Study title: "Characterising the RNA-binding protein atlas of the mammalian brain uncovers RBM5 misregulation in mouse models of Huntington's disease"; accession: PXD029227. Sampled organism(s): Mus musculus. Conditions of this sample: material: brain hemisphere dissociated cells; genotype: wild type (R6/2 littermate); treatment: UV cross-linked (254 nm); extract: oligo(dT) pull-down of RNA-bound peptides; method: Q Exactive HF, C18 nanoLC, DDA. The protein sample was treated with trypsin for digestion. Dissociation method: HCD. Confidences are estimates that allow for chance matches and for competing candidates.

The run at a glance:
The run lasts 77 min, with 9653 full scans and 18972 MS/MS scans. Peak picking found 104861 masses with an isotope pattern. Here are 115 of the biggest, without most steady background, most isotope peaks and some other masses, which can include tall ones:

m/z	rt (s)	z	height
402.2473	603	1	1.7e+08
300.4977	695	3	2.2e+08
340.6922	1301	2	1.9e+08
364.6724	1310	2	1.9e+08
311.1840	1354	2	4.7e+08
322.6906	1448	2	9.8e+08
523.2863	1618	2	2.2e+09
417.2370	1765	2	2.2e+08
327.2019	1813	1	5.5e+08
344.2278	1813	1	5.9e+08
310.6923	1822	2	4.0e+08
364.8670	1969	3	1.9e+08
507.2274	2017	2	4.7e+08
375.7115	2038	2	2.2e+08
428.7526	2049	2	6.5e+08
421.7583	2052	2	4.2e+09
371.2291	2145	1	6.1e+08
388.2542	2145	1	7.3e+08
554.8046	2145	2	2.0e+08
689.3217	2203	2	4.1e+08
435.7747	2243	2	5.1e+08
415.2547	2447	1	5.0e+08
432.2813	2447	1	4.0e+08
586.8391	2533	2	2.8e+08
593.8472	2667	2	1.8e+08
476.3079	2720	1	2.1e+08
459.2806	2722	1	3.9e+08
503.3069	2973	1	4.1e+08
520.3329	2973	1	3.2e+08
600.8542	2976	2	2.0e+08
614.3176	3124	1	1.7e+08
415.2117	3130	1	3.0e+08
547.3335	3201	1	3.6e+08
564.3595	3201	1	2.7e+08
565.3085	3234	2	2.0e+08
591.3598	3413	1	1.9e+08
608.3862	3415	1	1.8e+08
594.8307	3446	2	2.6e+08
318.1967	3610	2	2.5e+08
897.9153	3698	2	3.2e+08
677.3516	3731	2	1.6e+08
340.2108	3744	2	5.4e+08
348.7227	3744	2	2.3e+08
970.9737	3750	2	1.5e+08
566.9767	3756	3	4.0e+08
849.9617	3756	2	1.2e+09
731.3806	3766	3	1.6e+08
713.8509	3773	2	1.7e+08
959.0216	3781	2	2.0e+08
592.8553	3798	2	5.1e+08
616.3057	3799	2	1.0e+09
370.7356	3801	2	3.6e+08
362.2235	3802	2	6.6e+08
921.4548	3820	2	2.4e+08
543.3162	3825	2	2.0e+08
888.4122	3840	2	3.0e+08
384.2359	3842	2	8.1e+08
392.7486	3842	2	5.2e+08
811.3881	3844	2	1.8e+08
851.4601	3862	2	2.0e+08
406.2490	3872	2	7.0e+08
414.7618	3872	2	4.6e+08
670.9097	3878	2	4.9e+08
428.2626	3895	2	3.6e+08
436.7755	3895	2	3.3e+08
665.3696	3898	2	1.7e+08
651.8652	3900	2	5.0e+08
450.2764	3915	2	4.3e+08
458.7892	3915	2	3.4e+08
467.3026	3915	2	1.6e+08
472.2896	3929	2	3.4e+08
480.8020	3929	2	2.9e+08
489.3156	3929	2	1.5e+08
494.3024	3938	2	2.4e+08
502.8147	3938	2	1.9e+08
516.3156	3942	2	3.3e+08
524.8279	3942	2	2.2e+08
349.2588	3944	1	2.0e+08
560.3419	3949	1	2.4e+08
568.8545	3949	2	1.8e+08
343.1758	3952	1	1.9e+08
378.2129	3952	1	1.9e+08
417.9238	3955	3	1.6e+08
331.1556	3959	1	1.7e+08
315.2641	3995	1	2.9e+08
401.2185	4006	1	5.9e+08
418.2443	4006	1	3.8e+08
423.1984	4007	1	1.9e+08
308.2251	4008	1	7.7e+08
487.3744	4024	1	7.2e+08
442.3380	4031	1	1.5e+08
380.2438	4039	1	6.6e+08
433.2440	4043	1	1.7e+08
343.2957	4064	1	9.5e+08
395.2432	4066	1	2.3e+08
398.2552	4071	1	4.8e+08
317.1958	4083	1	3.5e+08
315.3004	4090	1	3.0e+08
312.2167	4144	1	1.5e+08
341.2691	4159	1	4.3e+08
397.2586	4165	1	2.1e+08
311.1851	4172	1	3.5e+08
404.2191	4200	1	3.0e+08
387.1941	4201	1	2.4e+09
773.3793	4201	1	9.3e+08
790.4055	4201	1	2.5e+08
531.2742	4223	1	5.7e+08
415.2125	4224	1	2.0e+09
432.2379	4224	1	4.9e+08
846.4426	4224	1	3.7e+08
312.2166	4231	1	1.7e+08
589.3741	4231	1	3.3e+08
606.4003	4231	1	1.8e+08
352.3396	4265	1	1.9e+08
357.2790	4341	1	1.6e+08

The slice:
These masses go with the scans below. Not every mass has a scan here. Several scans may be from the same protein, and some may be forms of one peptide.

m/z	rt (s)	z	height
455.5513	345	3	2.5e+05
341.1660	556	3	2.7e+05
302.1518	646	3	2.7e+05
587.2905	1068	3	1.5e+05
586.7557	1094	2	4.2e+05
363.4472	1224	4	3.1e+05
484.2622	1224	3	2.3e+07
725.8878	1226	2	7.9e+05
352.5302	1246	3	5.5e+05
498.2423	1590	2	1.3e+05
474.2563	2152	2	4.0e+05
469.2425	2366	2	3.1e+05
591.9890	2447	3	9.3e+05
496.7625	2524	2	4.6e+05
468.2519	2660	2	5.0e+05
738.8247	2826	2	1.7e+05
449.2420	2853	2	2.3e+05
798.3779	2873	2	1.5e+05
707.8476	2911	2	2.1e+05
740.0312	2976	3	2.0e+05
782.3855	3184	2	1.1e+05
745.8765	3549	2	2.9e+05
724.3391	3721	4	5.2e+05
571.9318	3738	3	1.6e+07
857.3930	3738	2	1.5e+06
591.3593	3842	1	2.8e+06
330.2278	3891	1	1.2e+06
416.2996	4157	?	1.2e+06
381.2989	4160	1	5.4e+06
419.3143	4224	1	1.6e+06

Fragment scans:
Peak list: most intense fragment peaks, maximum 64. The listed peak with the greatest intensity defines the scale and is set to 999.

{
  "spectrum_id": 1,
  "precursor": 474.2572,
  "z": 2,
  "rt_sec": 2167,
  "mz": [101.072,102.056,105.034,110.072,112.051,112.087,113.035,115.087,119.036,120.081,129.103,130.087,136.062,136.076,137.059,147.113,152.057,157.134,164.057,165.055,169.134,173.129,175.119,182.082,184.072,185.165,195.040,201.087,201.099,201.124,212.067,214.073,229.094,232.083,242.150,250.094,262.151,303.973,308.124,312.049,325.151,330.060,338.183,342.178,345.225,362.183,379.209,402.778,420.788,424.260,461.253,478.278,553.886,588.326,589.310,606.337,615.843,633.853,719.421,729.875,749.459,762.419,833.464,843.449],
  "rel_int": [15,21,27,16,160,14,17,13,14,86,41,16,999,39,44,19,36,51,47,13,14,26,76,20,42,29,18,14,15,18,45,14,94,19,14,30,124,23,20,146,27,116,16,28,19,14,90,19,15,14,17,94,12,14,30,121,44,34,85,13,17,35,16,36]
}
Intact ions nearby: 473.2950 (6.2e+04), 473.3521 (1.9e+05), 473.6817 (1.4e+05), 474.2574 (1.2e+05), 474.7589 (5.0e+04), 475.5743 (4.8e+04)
Proposed peptides:
1. NNLQVGFR	99%
Peak identities: 101.072: immonium Q | 112.087: immonium R-NH3 | 120.081: immonium F | 175.119: y1 | 201.099: a2 | 212.067: b2-NH3 | 229.094: b2 | 325.151: b3-NH3 | 342.178: b3 | 362.183: y3-NH3 | 379.209: y3 | 461.253: y4-NH3 | 478.278: y4 | 589.310: y5-NH3 | 606.337: y5 | 719.421: y6 | 833.464: y7

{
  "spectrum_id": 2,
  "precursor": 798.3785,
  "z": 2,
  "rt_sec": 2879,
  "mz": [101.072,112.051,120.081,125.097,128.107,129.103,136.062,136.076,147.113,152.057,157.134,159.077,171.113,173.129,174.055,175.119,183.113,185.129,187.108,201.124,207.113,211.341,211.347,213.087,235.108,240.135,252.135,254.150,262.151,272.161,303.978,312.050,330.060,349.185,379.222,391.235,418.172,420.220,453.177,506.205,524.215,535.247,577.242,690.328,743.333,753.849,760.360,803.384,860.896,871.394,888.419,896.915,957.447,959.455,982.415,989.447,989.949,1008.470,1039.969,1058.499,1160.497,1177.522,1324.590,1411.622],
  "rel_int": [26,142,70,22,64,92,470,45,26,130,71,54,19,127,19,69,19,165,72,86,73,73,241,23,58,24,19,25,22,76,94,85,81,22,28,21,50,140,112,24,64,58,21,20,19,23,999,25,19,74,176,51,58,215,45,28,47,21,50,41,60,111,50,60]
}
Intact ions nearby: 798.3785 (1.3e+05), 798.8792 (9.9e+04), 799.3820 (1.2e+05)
Proposed peptides:
1. LASFW[Dioxidation]AQPQDASSR	90%
Peak identities: 101.072: immonium Q | 120.081: immonium F | 157.134: a2 | 159.077: internal AS | 175.119: y1 | 185.129: b2 | 207.113: internal SF-CO | 235.108: internal SF | 254.150: b3-H2O | 262.151: y2 | 272.161: b3 | 349.185: y3 | 418.172: internal W[Dioxidation]AQ | 420.220: y4 | 453.177: internal SFW[Dioxidation] | 524.215: internal ASFW[Dioxidation] | 535.247: y5 | 690.328: b6-H2O | 743.333: y7-NH3 | 760.360: y7 | 871.394: y8-NH3 | 888.419: y8 | 959.455: y9 | 1160.497: y10-NH3 | 1177.522: y10 | 1324.590: y11 | 1411.622: y12

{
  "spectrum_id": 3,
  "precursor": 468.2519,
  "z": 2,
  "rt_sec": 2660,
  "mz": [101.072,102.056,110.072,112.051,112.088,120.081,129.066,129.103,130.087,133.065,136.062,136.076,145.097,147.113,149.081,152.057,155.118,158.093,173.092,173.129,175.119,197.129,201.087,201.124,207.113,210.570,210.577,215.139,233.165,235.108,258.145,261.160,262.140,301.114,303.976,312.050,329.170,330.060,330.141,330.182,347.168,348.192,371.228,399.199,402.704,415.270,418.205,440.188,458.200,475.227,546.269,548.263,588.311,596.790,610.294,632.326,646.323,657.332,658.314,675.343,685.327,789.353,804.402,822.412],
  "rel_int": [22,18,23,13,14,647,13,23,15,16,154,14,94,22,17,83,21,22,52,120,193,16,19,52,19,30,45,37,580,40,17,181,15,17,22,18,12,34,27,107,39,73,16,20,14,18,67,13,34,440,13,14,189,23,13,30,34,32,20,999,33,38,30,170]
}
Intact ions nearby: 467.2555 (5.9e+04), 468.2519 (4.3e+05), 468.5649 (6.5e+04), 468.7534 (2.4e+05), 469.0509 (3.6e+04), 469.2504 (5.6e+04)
Proposed peptides:
1. LFSLGAGDR	99%
Peak identities: 101.072: internal GA-CO | 112.088: immonium R-NH3 | 120.081: immonium F | 129.066: internal GA | 158.093: y1-NH3 | 173.129: internal SL-CO | 175.119: y1 | 201.124: internal SL | 207.113: internal FS-CO | 233.165: a2 | 235.108: internal FS | 258.145: internal SLG | 261.160: b2 | 301.114: internal GAGD | 329.170: y7-H2O++ | 330.141: y3-NH3 | 330.182: b3-H2O | 347.168: y3 | 348.192: b3 | 402.704: y8-H2O++ | 418.205: y4 | 458.200: y5-NH3 | 475.227: y5 | 588.311: y6 | 657.332: y7-H2O | 658.314: y7-NH3 | 675.343: y7 | 804.402: y8-H2O | 822.412: y8

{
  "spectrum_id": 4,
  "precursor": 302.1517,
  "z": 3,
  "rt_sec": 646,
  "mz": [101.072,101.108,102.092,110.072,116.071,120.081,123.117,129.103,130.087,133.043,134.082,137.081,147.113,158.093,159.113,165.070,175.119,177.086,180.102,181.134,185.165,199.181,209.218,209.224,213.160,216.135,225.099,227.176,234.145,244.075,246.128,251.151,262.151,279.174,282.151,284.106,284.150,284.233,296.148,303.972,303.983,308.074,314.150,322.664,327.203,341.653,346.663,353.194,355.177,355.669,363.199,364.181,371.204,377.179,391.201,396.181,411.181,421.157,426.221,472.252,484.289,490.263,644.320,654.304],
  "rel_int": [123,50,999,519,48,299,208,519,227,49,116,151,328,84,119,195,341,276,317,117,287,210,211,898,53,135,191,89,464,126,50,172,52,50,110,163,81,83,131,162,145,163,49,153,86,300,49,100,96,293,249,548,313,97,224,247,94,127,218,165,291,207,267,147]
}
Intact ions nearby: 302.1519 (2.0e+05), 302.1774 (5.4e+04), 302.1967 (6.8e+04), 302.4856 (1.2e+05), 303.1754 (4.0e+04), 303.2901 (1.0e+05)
Proposed peptides:
1. IM[Oxidation]C[Carbamidomethyl]LHSK	99%
Peak identities: 101.108: immonium K | 110.072: immonium H | 129.103: y1-H2O | 130.087: y1-NH3 | 133.043: immonium C(cam) | 147.113: y1 | 216.135: y2-H2O | 234.145: y2 | 296.148: parent-H2O+++ | 314.150: y5-NH3++ | 322.664: y5++ | 353.194: y3-H2O | 364.181: y6-CH4SO++ | 371.204: y3 | 396.181: y6++ | 411.181: internal C[Carbamidomethyl]LH | 421.157: b3 | 484.289: y4 | 644.320: y5

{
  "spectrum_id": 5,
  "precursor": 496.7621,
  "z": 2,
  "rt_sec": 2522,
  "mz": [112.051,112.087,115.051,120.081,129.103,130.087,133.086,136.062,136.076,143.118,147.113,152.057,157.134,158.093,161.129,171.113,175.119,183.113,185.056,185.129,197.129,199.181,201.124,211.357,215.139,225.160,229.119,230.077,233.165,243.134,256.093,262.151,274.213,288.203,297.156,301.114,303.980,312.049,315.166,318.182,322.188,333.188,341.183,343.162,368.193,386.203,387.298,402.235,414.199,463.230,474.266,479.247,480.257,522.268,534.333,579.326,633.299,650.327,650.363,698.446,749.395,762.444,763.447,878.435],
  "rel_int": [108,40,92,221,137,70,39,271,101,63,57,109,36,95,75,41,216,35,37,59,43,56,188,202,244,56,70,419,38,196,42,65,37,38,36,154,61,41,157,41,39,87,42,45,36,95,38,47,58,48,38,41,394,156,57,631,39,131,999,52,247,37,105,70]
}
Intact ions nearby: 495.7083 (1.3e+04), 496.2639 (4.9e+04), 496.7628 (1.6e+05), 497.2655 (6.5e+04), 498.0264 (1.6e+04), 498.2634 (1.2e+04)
Proposed peptides:
1. GGDIAVFASR	99%
Peak identities: 112.087: immonium R-NH3 | 115.051: b2 | 120.081: immonium F | 143.118: internal AV-CO | 157.134: internal IA-CO | 158.093: y1-NH3 | 171.113: internal AV | 175.119: y1 | 185.129: internal IA | 201.124: internal DI-CO | 229.119: internal DI | 230.077: b3 | 262.151: y2 | 315.166: a4 | 318.182: internal AVF | 333.188: y3 | 343.162: b4 | 386.203: a5 | 414.199: b5 | 463.230: y4-NH3 | 480.257: y4 | 579.326: y5 | 650.363: y6 | 763.447: y7

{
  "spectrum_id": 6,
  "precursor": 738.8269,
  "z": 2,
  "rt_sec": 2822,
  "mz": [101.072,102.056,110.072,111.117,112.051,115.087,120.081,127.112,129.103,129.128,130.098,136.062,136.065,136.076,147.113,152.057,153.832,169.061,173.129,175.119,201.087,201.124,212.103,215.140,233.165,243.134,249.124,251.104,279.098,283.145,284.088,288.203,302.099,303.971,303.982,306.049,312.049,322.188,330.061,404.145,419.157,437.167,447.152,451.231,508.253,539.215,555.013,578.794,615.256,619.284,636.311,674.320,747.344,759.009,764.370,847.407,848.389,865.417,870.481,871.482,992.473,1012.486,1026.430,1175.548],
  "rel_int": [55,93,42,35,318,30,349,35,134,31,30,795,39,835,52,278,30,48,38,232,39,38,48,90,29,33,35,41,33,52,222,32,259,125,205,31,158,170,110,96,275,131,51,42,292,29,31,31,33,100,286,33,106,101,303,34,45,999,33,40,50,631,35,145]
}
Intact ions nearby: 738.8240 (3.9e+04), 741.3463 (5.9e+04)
Proposed peptides:
1. EGDYFTQQGEFR	99%
Peak identities: 101.072: immonium Q | 102.056: a1 | 120.081: immonium F | 136.076: immonium Y | 169.061: b2-H2O | 175.119: y1 | 249.124: internal FT | 251.104: internal DY-CO | 279.098: internal DY | 284.088: b3-H2O | 302.099: b3 | 322.188: y2 | 447.152: b4-H2O | 451.231: y3 | 508.253: y4 | 619.284: y5-NH3 | 636.311: y5 | 747.344: y6-NH3 | 764.370: y6 | 847.407: y7-H2O | 848.389: y7-NH3 | 865.417: y7 | 1012.486: y8 | 1175.548: y9

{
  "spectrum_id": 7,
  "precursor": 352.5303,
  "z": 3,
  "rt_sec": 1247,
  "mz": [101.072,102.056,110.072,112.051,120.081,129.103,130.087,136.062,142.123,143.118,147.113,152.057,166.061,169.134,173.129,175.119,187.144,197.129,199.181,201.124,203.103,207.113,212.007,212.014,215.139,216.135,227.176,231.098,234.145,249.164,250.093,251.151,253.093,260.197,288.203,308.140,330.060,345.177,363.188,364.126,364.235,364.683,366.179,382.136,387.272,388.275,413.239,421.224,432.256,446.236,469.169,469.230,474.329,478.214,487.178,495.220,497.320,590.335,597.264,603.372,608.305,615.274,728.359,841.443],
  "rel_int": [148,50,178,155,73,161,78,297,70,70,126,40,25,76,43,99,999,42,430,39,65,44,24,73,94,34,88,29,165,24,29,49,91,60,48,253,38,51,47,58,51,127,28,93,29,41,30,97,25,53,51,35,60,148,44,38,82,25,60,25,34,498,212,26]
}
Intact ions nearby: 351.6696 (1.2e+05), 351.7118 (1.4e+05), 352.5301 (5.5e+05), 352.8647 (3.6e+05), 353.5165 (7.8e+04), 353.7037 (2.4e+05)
Proposed peptides:
1. TIIIHDESK	99%
Peak identities: 102.056: immonium E | 110.072: immonium H | 129.103: y1-H2O | 130.087: y1-NH3 | 147.113: y1 | 187.144: a2 | 197.129: b2-H2O | 199.181: internal II-CO | 215.139: b2 | 216.135: y2-H2O | 227.176: internal II | 231.098: y4-NH3++ | 234.145: y2 | 251.151: internal IH | 253.093: internal HD | 308.140: y5++ | 345.177: y3-H2O | 363.188: y3 | 364.126: internal HDE-H2O | 364.235: internal IIH | 364.683: y6++ | 366.179: internal IHD | 382.136: internal HDE | 421.224: y7++ | 446.236: b8-H2O++ | 469.169: internal HDES | 478.214: y4 | 495.220: internal IHDE | 597.264: y5-H2O | 615.274: y5 | 728.359: y6 | 841.443: y7

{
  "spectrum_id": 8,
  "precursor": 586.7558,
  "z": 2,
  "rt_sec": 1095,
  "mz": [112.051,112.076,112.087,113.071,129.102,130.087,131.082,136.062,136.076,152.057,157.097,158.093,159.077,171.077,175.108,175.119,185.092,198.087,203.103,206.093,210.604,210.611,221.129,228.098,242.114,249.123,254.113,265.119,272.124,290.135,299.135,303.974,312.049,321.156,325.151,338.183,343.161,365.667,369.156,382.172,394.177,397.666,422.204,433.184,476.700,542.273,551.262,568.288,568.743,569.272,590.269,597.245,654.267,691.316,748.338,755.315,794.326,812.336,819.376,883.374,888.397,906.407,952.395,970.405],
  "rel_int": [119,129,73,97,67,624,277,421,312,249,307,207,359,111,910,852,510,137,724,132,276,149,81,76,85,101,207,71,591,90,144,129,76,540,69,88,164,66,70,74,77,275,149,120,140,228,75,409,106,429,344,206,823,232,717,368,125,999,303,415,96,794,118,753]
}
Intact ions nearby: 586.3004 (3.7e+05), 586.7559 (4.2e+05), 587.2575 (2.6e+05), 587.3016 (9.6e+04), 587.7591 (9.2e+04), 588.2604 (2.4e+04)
Proposed peptides:
1. TTSAGTGGM[Oxidation]W[Dioxidation]R	90%
Peak identities: 112.087: immonium R-NH3 | 131.082: internal SA-CO | 158.093: y1-NH3 | 159.077: internal SA | 175.108: a2 | 175.119: y1 | 185.092: b2-H2O | 203.103: b2 | 272.124: b3-H2O | 290.135: b3 | 343.161: b4-H2O | 369.156: y6-H2O++ | 397.666: y7-H2O++ | 433.184: y8-H2O++ | 476.700: y9-H2O++ | 590.269: y5-CH4SO | 597.245: y4 | 654.267: y5 | 691.316: y6-CH4SO | 748.338: y7-CH4SO | 755.315: y6 | 794.326: y7-H2O | 812.336: y7 | 819.376: y8-CH4SO | 883.374: y8 | 906.407: y9-CH4SO | 952.395: y9-H2O | 970.405: y9

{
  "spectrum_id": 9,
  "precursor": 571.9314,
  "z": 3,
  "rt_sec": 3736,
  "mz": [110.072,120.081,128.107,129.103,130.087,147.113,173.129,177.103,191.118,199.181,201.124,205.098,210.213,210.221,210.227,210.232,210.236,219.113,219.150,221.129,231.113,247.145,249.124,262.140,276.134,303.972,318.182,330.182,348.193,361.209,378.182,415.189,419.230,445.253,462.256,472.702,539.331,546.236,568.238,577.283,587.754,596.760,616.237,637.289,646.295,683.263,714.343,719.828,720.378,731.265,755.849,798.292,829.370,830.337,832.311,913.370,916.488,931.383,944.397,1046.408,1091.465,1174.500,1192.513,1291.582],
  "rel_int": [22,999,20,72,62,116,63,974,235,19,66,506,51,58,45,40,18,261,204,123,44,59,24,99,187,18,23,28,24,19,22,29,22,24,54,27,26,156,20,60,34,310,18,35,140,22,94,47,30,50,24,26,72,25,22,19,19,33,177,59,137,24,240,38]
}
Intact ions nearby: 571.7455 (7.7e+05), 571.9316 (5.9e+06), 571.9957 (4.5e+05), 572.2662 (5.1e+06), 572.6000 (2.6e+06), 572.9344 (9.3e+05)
Proposed peptides:
1. GFAFVTFDDHDTVDK	99%
Peak identities: 110.072: immonium H | 120.081: immonium F | 129.103: y1-H2O | 130.087: y1-NH3 | 147.113: y1 | 173.129: internal VT-CO | 177.103: a2 | 191.118: internal FA-CO | 201.124: internal VT | 205.098: b2 | 219.113: internal FA | 219.150: internal FV-CO | 221.129: internal TF-CO | 231.113: internal TF-H2O | 247.145: internal FV | 249.124: internal TF | 262.140: y2 | 276.134: b3 | 318.182: internal AFV | 330.182: internal FVT-H2O | 348.193: internal FVT | 361.209: y3 | 415.189: y7++ | 419.230: internal AFVT | 462.256: y4 | 472.702: y8++ | 546.236: y9++ | 577.283: y5 | 587.754: y10-H2O++ | 596.760: y10++ | 637.289: y11-H2O++ | 646.295: y11++ | 714.343: y6 | 719.828: y12++ | 829.370: y7 | 944.397: y8 | 1091.465: y9 | 1174.500: y10-H2O | 1192.513: y10 | 1291.582: y11

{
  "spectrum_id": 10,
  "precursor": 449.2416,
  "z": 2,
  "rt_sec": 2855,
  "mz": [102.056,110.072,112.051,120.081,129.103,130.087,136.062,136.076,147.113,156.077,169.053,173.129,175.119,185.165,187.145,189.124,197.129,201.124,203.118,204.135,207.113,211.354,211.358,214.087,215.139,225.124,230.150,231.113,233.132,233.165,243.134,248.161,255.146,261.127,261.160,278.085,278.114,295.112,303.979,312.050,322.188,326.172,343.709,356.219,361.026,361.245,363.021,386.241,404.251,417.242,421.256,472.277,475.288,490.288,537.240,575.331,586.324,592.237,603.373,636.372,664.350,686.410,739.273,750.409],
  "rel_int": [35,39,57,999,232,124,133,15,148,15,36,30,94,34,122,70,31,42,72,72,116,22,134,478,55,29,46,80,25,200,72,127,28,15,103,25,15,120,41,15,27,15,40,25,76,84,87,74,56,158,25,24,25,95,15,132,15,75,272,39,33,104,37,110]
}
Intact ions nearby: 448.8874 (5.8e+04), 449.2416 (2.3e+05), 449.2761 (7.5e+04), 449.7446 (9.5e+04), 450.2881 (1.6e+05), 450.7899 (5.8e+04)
Proposed peptides:
1. FM[Oxidation]IELTK	99%
Peak identities: 102.056: immonium E | 120.081: immonium F | 129.103: y1-H2O | 130.087: y1-NH3 | 147.113: y1 | 230.150: y2-H2O | 231.113: b2-CH4SO | 248.161: y2 | 295.112: b2 | 356.219: internal IEL | 361.245: y3 | 417.242: parent-CH4SO++ | 472.277: y4-H2O | 490.288: y4 | 537.240: b4 | 586.324: b5-CH4SO | 603.373: y5 | 686.410: y6-CH4SO | 750.409: y6

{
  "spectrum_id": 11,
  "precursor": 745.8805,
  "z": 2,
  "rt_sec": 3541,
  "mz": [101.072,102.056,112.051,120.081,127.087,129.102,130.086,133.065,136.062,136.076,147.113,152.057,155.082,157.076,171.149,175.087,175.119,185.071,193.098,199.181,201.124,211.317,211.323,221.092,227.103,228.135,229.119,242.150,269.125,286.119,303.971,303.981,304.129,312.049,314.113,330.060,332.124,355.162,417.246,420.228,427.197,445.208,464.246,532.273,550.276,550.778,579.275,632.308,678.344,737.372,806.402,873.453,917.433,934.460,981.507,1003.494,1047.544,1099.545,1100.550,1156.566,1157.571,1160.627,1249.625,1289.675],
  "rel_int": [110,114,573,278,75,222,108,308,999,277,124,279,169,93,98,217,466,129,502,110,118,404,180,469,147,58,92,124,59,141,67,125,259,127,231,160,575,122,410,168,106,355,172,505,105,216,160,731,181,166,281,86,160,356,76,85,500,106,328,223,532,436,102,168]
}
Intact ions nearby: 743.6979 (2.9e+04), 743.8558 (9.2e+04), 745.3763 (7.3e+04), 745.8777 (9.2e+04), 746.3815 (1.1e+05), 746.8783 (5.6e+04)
Proposed peptides: no reliable match

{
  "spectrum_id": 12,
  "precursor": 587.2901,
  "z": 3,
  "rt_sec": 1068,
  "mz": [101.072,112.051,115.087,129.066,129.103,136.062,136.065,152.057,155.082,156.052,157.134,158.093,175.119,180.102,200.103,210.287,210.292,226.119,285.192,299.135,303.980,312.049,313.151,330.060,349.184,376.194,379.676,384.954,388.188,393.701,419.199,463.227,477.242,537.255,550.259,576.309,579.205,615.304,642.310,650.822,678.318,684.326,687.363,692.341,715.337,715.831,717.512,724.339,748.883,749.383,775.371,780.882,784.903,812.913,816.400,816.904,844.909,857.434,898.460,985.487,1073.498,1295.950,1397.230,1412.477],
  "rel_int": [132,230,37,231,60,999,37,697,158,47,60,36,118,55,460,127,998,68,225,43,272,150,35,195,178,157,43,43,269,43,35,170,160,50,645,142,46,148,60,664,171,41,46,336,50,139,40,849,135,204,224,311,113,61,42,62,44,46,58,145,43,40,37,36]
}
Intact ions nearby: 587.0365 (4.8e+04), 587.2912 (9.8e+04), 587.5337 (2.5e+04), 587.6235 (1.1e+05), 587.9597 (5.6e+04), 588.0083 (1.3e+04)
Proposed peptides:
1. AGALM[Oxidation]ARPNSPQSSGSGR	99%
Peak identities: 101.072: a2 | 129.066: b2 | 158.093: y1-NH3 | 175.119: y1 | 200.103: b3 | 226.119: internal PQ | 299.135: internal PNS | 313.151: internal SPQ | 376.194: y4 | 379.676: y8-NH3++ | 388.188: y8++ | 463.227: y5 | 537.255: y11++ | 550.259: y6 | 615.304: y12++ | 642.310: y13-NH3++ | 650.822: y13++ | 678.318: y7 | 684.326: b14-NH3++ | 687.363: b7 | 692.341: y14-CH4SO++ | 715.337: y14-H2O++ | 715.831: y14-NH3++ | 724.339: y14++ | 748.883: y15-CH4SO++ | 749.383: y15-CH4SO++ isotope | 775.371: y8 | 780.882: y15++ | 812.913: y17-CH4SO++ | 816.400: y16++ | 816.904: y16++ isotope | 844.909: y17++ | 898.460: b9 | 985.487: b10 | 1073.498: y11

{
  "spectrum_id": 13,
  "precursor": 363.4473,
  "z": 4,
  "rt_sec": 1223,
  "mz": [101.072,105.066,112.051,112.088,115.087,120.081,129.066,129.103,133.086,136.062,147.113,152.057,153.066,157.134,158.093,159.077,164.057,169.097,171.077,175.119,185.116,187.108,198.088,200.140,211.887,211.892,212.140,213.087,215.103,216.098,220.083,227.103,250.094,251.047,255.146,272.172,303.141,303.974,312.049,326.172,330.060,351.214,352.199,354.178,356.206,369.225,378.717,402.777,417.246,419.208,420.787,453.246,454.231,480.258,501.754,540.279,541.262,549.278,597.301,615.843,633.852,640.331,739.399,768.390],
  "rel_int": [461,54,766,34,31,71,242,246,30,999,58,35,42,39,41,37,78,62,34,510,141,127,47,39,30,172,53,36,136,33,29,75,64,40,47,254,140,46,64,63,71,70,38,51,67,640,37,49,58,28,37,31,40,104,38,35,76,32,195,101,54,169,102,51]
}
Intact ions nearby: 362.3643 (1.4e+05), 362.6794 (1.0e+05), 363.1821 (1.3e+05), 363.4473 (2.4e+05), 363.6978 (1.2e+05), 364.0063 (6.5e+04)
Proposed peptides:
1. VDAKPEVQSQPPR	99%
Peak identities: 101.072: immonium Q | 112.088: immonium R-NH3 | 158.093: y1-NH3 | 175.119: y1 | 185.116: y3++ | 187.108: a2 | 215.103: b2 | 255.146: y2-NH3 | 272.172: y2 | 326.172: internal PEV | 351.214: y3-H2O | 352.199: y3-NH3 | 369.225: y3 | 454.231: internal PEVQ | 480.258: y4-NH3 | 541.262: internal PEVQS | 640.331: b6 | 739.399: b7

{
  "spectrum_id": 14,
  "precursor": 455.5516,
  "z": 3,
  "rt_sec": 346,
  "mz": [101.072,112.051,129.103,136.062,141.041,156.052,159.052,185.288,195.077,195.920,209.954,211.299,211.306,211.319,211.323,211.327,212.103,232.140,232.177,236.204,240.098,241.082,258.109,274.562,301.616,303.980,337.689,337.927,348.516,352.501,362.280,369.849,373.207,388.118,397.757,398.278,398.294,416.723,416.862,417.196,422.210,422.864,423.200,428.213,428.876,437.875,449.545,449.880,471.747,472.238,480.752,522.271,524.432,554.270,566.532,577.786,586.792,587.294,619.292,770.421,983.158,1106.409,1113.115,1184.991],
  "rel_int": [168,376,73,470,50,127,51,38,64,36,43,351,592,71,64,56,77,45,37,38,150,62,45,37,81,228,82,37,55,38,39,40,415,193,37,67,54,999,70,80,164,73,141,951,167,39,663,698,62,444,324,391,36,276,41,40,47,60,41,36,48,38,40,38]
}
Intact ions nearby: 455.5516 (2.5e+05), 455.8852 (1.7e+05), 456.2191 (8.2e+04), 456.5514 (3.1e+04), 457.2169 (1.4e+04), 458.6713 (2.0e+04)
Proposed peptides:
1. QEM[Oxidation]QSAGSQR[Methyl]GR	85%
2. anything else	15%
Peak identities: 101.072: a1 | 232.140: y2 | 240.098: b2-H2O | 241.082: b2-NH3 | 258.109: b2 | 337.689: y6++ | 369.849: y10+++ | 373.207: y7++ | 388.118: b3-NH3 | 416.723: y8++ | 449.545: parent-H2O+++ | 449.880: parent-H2O+++ isotope | 471.747: y9-H2O++ | 472.238: y9-NH3++ | 480.752: y9++ | 522.271: y10-CH4SO++ | 554.270: y10++

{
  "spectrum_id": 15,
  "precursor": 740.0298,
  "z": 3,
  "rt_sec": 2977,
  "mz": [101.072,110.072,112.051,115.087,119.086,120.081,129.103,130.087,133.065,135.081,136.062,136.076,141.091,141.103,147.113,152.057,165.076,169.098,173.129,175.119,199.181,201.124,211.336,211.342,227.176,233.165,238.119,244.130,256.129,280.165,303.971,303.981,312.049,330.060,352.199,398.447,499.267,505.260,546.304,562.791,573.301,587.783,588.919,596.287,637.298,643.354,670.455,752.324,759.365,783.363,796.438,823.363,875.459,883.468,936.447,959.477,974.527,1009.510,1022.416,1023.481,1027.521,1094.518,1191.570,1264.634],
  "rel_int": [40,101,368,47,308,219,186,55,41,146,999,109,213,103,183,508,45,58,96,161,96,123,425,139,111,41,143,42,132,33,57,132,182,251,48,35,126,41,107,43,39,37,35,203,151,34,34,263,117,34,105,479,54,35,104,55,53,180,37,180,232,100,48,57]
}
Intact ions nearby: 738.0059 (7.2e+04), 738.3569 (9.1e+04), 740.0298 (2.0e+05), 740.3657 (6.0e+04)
Proposed peptides:
1. LTHFPTVSGSPASLADSM[Oxidation]QQK	99%
Peak identities: 101.072: immonium Q | 110.072: immonium H | 120.081: immonium F | 129.103: y1-H2O | 130.087: y1-NH3 | 147.113: y1 | 238.119: internal SPA-H2O | 244.130: internal VSG | 256.129: internal SPA | 352.199: b3 | 499.267: b4 | 505.260: b10-H2O++ | 562.791: b11++ | 573.301: y5-CH4SO | 596.287: y11++ | 637.298: y5 | 752.324: y6 | 759.365: y7-CH4SO | 796.438: b7 | 823.363: y7 | 883.468: b8 | 936.447: y8 | 959.477: y9-CH4SO | 1009.510: b10-H2O | 1023.481: y9 | 1027.521: b10 | 1094.518: y10 | 1191.570: y11 | 1264.634: b13-H2O

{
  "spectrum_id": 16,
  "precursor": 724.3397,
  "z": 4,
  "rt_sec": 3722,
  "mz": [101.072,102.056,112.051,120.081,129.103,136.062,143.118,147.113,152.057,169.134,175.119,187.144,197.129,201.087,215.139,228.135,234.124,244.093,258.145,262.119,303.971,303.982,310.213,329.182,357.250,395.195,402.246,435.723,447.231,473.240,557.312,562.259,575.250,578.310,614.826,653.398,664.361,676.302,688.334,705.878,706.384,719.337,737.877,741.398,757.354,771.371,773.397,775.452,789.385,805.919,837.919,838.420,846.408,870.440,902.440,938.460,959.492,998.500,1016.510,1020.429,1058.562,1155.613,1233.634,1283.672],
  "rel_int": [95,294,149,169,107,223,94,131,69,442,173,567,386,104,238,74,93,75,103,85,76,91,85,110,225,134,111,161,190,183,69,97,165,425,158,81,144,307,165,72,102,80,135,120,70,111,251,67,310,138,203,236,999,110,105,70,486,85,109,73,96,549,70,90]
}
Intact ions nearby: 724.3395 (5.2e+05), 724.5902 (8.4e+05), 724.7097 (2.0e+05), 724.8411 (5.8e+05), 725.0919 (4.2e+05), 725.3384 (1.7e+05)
Proposed peptides:
1. TLNFNEEGDAEEAM[Oxidation]VDNW[Trp->Kynurenin]RPAQPLK	85%
2. anything else	15%
Peak identities: 101.072: immonium Q | 102.056: immonium E | 120.081: immonium F | 129.103: y1-H2O | 147.113: y1 | 187.144: a2 | 197.129: b2-H2O | 215.139: b2 | 244.093: internal GDA | 329.182: b3 | 357.250: y3 | 557.312: y9++ | 614.826: y10++ | 653.398: y6 | 664.361: y11++ | 705.878: y12-CH4SO++ | 706.384: y12-CH4SO++ isotope | 719.337: b6 | 737.877: y12++ | 741.398: y13-CH4SO++ | 773.397: y13++ | 805.919: y14-CH4SO++ | 837.919: y14++ | 838.420: y14++ isotope | 870.440: y15-CH4SO++ | 902.440: y15++ | 1020.429: b9

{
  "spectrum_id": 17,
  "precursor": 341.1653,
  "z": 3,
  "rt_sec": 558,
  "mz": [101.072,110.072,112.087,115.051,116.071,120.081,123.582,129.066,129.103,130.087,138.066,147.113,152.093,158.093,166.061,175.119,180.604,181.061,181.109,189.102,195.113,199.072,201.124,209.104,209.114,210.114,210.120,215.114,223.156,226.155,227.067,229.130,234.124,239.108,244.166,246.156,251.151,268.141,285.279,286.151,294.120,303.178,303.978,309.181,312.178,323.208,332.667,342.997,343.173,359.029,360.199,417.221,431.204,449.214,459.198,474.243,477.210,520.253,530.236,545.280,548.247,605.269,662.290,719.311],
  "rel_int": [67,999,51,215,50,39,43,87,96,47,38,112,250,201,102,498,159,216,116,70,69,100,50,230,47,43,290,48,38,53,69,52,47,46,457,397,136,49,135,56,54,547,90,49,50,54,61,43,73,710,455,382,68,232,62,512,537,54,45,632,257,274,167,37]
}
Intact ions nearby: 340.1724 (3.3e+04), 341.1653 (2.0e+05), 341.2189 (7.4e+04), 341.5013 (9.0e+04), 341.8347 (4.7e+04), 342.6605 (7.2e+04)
Proposed peptides:
1. [Gln->pyro-Glu]-QDLHQQNR	75%
2. [Gln->pyro-Glu]-QDLHQNQR	15%
These differ by one swap of neighbours.
Peak identities for the first candidate: 101.072: immonium Q | 110.072: immonium H | 112.087: immonium R-NH3 | 158.093: y1-NH3 | 175.119: y1 | 199.072: a2 | 209.114: y3++ | 227.067: b2 | 239.108: b4++ | 417.221: y3 | 449.214: a4 | 459.198: b4-H2O | 477.210: b4 | 545.280: y4 | 605.269: b5

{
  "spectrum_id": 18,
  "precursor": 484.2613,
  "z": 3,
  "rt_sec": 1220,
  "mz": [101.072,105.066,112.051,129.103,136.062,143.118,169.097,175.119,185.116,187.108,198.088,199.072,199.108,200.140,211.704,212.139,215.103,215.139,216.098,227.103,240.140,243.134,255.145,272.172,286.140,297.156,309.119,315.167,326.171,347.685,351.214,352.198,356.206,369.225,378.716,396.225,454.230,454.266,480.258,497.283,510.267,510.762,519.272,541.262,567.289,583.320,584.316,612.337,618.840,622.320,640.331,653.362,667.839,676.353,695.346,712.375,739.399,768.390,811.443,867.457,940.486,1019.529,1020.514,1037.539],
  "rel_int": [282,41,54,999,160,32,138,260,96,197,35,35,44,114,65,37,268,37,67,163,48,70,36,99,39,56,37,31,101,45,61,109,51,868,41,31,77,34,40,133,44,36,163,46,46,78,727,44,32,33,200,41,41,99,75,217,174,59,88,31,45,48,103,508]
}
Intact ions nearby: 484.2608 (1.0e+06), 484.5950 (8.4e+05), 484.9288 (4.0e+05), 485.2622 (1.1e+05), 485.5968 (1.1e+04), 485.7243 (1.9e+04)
Same neutral mass as scan 13, in a different charge state and at about the same time. Shared peaks include that scan's b2, b6, b7, y1, y2, y3 and y3++.
Proposed peptides:
1. VDAKPEVQSQPPR	99%
Peak identities: 101.072: immonium Q | 175.119: y1 | 185.116: y3++ | 187.108: a2 | 198.088: internal QS-H2O | 199.108: b4-NH3++ | 200.140: internal AK | 215.103: b2 | 216.098: internal QS | 227.103: internal PE | 255.145: y2-NH3 | 272.172: y2 | 286.140: b3 | 315.167: internal DAK | 326.171: internal PEV | 347.685: y6-H2O++ | 351.214: y3-H2O | 352.198: y3-NH3 | 369.225: y3 | 396.225: b4-H2O | 454.230: internal PEVQ | 454.266: internal KPEV | 480.258: y4-NH3 | 497.283: y4 | 510.267: y9-H2O++ | 510.762: y9-NH3++ | 519.272: y9++ | 541.262: internal PEVQS | 567.289: y5-NH3 | 583.320: y10++ | 584.316: y5 | 612.337: a6 | 618.840: y11++ | 622.320: b6-H2O | 640.331: b6 | 667.839: y12-NH3++ | 676.353: y12++ | 695.346: y6-NH3 | 712.375: y6 | 739.399: b7 | 811.443: y7 | 867.457: b8 | 940.486: y8 | 1019.529: y9-H2O | 1020.514: y9-NH3 | 1037.539: y9

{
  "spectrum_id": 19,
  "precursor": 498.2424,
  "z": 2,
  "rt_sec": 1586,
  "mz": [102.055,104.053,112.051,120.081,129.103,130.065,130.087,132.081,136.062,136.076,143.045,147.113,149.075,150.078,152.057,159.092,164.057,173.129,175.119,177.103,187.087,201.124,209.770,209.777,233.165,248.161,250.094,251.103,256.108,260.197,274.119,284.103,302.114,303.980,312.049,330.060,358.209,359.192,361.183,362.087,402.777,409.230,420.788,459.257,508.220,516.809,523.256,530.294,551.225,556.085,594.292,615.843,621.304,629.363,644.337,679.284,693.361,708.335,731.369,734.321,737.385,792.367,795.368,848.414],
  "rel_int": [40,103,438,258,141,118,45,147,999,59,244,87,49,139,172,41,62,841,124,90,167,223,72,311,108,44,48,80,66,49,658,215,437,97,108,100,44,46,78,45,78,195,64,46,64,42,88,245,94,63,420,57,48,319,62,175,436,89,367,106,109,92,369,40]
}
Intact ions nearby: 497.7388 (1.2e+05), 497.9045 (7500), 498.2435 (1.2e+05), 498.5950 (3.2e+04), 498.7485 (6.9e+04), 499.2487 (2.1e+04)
Proposed peptides:
1. SLSSLM[Oxidation]GER	90%
2. DWVAM[Oxidation]QTK as its M+1 isotope	5%
More than one sequence is compatible with the scan.
Peak identities for the first candidate: 102.055: immonium E | 104.053: immonium M | 173.129: a2 | 175.119: y1 | 201.124: b2 | 361.183: y3 | 508.220: y4 | 621.304: y5 | 644.337: y6-CH4SO | 708.335: y6 | 731.369: y7-CH4SO | 795.368: y7

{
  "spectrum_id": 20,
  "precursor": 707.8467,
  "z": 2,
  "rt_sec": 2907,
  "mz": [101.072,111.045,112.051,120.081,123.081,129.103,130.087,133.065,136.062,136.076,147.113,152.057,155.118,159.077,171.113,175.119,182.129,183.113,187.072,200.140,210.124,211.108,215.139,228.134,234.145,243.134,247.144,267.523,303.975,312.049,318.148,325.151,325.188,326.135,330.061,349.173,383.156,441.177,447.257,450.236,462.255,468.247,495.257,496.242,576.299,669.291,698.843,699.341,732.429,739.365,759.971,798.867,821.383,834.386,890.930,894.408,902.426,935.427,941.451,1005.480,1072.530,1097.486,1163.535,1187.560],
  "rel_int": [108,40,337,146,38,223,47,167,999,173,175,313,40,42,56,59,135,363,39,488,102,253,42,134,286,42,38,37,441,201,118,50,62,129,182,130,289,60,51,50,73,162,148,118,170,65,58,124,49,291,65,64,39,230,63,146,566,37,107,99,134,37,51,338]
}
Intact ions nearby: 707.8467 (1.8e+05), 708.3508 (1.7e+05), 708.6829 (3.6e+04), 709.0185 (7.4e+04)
Proposed peptides:
1. QVDGIYYNLDSK	99%
Peak identities: 101.072: a1 | 129.103: y1-H2O | 130.087: y1-NH3 | 136.076: immonium Y | 147.113: y1 | 171.113: internal GI | 200.140: a2 | 210.124: b2-H2O | 211.108: b2-NH3 | 228.134: b2 | 234.145: y2 | 325.151: b3-H2O | 326.135: b3-NH3 | 349.173: y3 | 383.156: b4-NH3 | 441.177: internal YYN | 462.255: y4 | 495.257: b5-H2O | 496.242: b5-NH3 | 576.299: y5 | 698.843: parent-H2O++ | 739.365: y6 | 821.383: b7-H2O | 902.426: y7 | 935.427: b8-H2O | 1072.530: y9 | 1163.535: b10-H2O | 1187.560: y10

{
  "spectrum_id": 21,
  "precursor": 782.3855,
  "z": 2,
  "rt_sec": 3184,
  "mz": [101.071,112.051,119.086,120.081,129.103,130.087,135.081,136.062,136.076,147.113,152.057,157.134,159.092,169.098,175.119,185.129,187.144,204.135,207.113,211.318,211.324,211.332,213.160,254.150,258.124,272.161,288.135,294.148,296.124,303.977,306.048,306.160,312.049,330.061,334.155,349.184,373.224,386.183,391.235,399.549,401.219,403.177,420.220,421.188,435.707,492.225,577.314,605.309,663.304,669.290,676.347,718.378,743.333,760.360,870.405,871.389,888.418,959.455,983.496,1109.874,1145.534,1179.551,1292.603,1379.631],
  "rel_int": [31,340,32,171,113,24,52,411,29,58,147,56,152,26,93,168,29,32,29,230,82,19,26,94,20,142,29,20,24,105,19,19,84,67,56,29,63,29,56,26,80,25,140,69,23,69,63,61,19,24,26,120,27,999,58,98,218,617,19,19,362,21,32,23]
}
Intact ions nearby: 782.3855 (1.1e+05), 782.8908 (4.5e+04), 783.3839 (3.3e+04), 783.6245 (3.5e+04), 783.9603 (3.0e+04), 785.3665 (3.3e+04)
Relative to scan 2, the neutral mass is about 31.99 Da lighter. The peaks in common include scan 2's b2, b3, y1, y3, y4, y7, y8 and y9. Moved by the same mass: scan 2's y10 to 1145.534, y11 to 1292.603, y12 to 1379.631.
Proposed peptides:
1. LASFWAQPQDASSR	99%
Peak identities: 101.071: immonium Q | 120.081: immonium F | 157.134: a2 | 159.092: immonium W | 175.119: y1 | 185.129: b2 | 254.150: b3-H2O | 258.124: internal WA | 272.161: b3 | 306.160: internal FW-CO | 334.155: internal FW | 349.184: y3 | 386.183: internal WAQ | 401.219: b4-H2O | 403.177: internal SFW-H2O | 420.220: y4 | 421.188: internal SFW | 435.707: y8-H2O++ | 492.225: internal ASFW | 577.314: a5 | 605.309: b5 | 663.304: y6 | 676.347: b6 | 743.333: y7-NH3 | 760.360: y7 | 870.405: y8-H2O | 871.389: y8-NH3 | 888.418: y8 | 959.455: y9 | 1145.534: y10 | 1292.603: y11 | 1379.631: y12

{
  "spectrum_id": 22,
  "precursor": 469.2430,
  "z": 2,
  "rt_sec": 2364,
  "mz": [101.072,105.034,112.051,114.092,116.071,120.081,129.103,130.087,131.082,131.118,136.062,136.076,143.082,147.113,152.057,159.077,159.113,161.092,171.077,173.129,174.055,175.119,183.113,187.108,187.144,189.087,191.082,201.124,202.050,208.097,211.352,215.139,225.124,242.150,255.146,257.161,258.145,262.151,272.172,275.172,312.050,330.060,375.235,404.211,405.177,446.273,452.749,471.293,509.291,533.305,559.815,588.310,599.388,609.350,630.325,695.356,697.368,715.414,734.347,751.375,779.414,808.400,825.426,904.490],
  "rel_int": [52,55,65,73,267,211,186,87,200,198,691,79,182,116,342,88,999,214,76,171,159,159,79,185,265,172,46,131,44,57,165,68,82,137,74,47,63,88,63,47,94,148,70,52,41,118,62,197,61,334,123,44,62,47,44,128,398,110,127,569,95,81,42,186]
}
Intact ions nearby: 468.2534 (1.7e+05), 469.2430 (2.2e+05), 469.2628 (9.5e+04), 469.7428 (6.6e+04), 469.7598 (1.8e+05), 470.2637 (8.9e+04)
Proposed peptides:
1. SVW[Dioxidation]SALSR	90%
Peak identities: 159.113: a2 | 175.119: y1 | 187.108: b2 | 262.151: y2 | 375.235: y3 | 405.177: b3 | 446.273: y4 | 533.305: y5 | 734.347: y6-NH3 | 751.375: y6

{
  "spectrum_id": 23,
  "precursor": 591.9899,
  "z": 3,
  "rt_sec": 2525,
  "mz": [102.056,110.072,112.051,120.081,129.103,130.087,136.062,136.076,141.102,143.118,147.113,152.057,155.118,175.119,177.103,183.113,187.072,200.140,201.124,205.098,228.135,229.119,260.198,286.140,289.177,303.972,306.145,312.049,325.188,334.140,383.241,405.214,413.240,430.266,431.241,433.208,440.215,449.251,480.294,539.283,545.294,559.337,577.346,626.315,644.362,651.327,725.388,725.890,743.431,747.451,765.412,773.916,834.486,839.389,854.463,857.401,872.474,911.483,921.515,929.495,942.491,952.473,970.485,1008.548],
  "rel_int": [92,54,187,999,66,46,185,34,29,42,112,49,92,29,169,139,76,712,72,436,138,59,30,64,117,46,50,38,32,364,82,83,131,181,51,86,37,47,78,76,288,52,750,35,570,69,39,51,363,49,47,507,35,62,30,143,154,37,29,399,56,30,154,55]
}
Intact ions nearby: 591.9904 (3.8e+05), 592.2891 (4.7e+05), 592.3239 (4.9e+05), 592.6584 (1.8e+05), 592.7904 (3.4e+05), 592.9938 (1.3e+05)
Proposed peptides:
1. NLPPSGTVSSSGIPPHVK	99%
Peak identities: 110.072: immonium H | 129.103: y1-H2O | 130.087: y1-NH3 | 147.113: y1 | 200.140: a2 | 228.135: b2 | 289.177: y5++ | 325.188: b3 | 383.241: y3 | 405.214: b4-NH3 | 431.241: internal PPHV | 440.215: internal PPSGT | 480.294: y4 | 539.283: internal PPSGTV | 577.346: y5 | 725.388: y15++ | 725.890: y15++ isotope | 747.451: y7 | 773.916: y16++ | 834.486: y8 | 921.515: y9 | 1008.548: y10

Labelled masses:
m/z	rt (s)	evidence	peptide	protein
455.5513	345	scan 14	QEM[Oxidation]QSAGSQR[Methyl]GR	Hnrnpa3
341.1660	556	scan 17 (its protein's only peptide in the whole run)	[Gln->pyro-Glu]-QDLHQQNR (uncertain)	Emp2, if the peptide is right (rests on one peptide)
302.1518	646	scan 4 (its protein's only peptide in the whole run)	IM[Oxidation]C[Carbamidomethyl]LHSK	Camkk2 (rests on one peptide)
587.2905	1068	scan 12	AGALM[Oxidation]ARPNSPQSSGSGR	Ankrd63
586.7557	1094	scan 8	TTSAGTGGM[Oxidation]W[Dioxidation]R	Sec61b
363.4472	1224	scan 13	VDAKPEVQSQPPR	G3bp2
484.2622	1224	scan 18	VDAKPEVQSQPPR	G3bp2
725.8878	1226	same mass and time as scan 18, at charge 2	VDAKPEVQSQPPR	G3bp2
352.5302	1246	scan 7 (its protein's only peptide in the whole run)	TIIIHDESK	Dock5 (rests on one peptide)
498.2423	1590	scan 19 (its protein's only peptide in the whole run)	SLSSLM[Oxidation]GER	Slc2a13 (rests on one peptide)
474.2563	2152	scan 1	NNLQVGFR	Secisbp2l
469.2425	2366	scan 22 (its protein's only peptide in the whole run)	SVW[Dioxidation]SALSR	Ndufaf2 (rests on one peptide)
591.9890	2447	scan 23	NLPPSGTVSSSGIPPHVK	G3bp2
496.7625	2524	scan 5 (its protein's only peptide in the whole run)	GGDIAVFASR	Prickle3 (or a close relative) (rests on one peptide)
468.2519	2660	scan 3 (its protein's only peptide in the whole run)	LFSLGAGDR	Sbf2 (rests on one peptide)
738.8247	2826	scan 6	EGDYFTQQGEFR	Stt3b
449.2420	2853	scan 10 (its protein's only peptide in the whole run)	FM[Oxidation]IELTK	Zmym4 (rests on one peptide)
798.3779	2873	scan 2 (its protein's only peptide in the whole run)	LASFW[Dioxidation]AQPQDASSR	Agk (rests on one peptide)
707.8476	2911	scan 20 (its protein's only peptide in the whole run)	QVDGIYYNLDSK	Josd2 (rests on one peptide)
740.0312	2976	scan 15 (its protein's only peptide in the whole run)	LTHFPTVSGSPASLADSM[Oxidation]QQK	H13 (rests on one peptide)
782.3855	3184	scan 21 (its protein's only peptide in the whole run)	LASFWAQPQDASSR	Agk (rests on one peptide)
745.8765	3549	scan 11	unknown	-
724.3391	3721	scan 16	TLNFNEEGDAEEAM[Oxidation]VDNW[Trp->Kynurenin]RPAQPLK	Ca2
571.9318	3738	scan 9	GFAFVTFDDHDTVDK	Hnrnpa3
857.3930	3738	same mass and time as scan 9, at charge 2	GFAFVTFDDHDTVDK	Hnrnpa3
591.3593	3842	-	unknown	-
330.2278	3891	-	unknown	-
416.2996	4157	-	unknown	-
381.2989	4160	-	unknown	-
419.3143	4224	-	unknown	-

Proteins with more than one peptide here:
- Scans 9 and 14: 2 peptides of Heterogeneous nuclear ribonucleoprotein A3 (Hnrnpa3, Q8BG05). These scans cover residues 168-182 and 205-216 of its 379 residues.
- Scans 13, 18 and 23: 2 peptides of Ras GTPase-activating protein-binding protein 2 (G3bp2, P97379). These scans cover residues 253-270 and 278-290 of its 482 residues.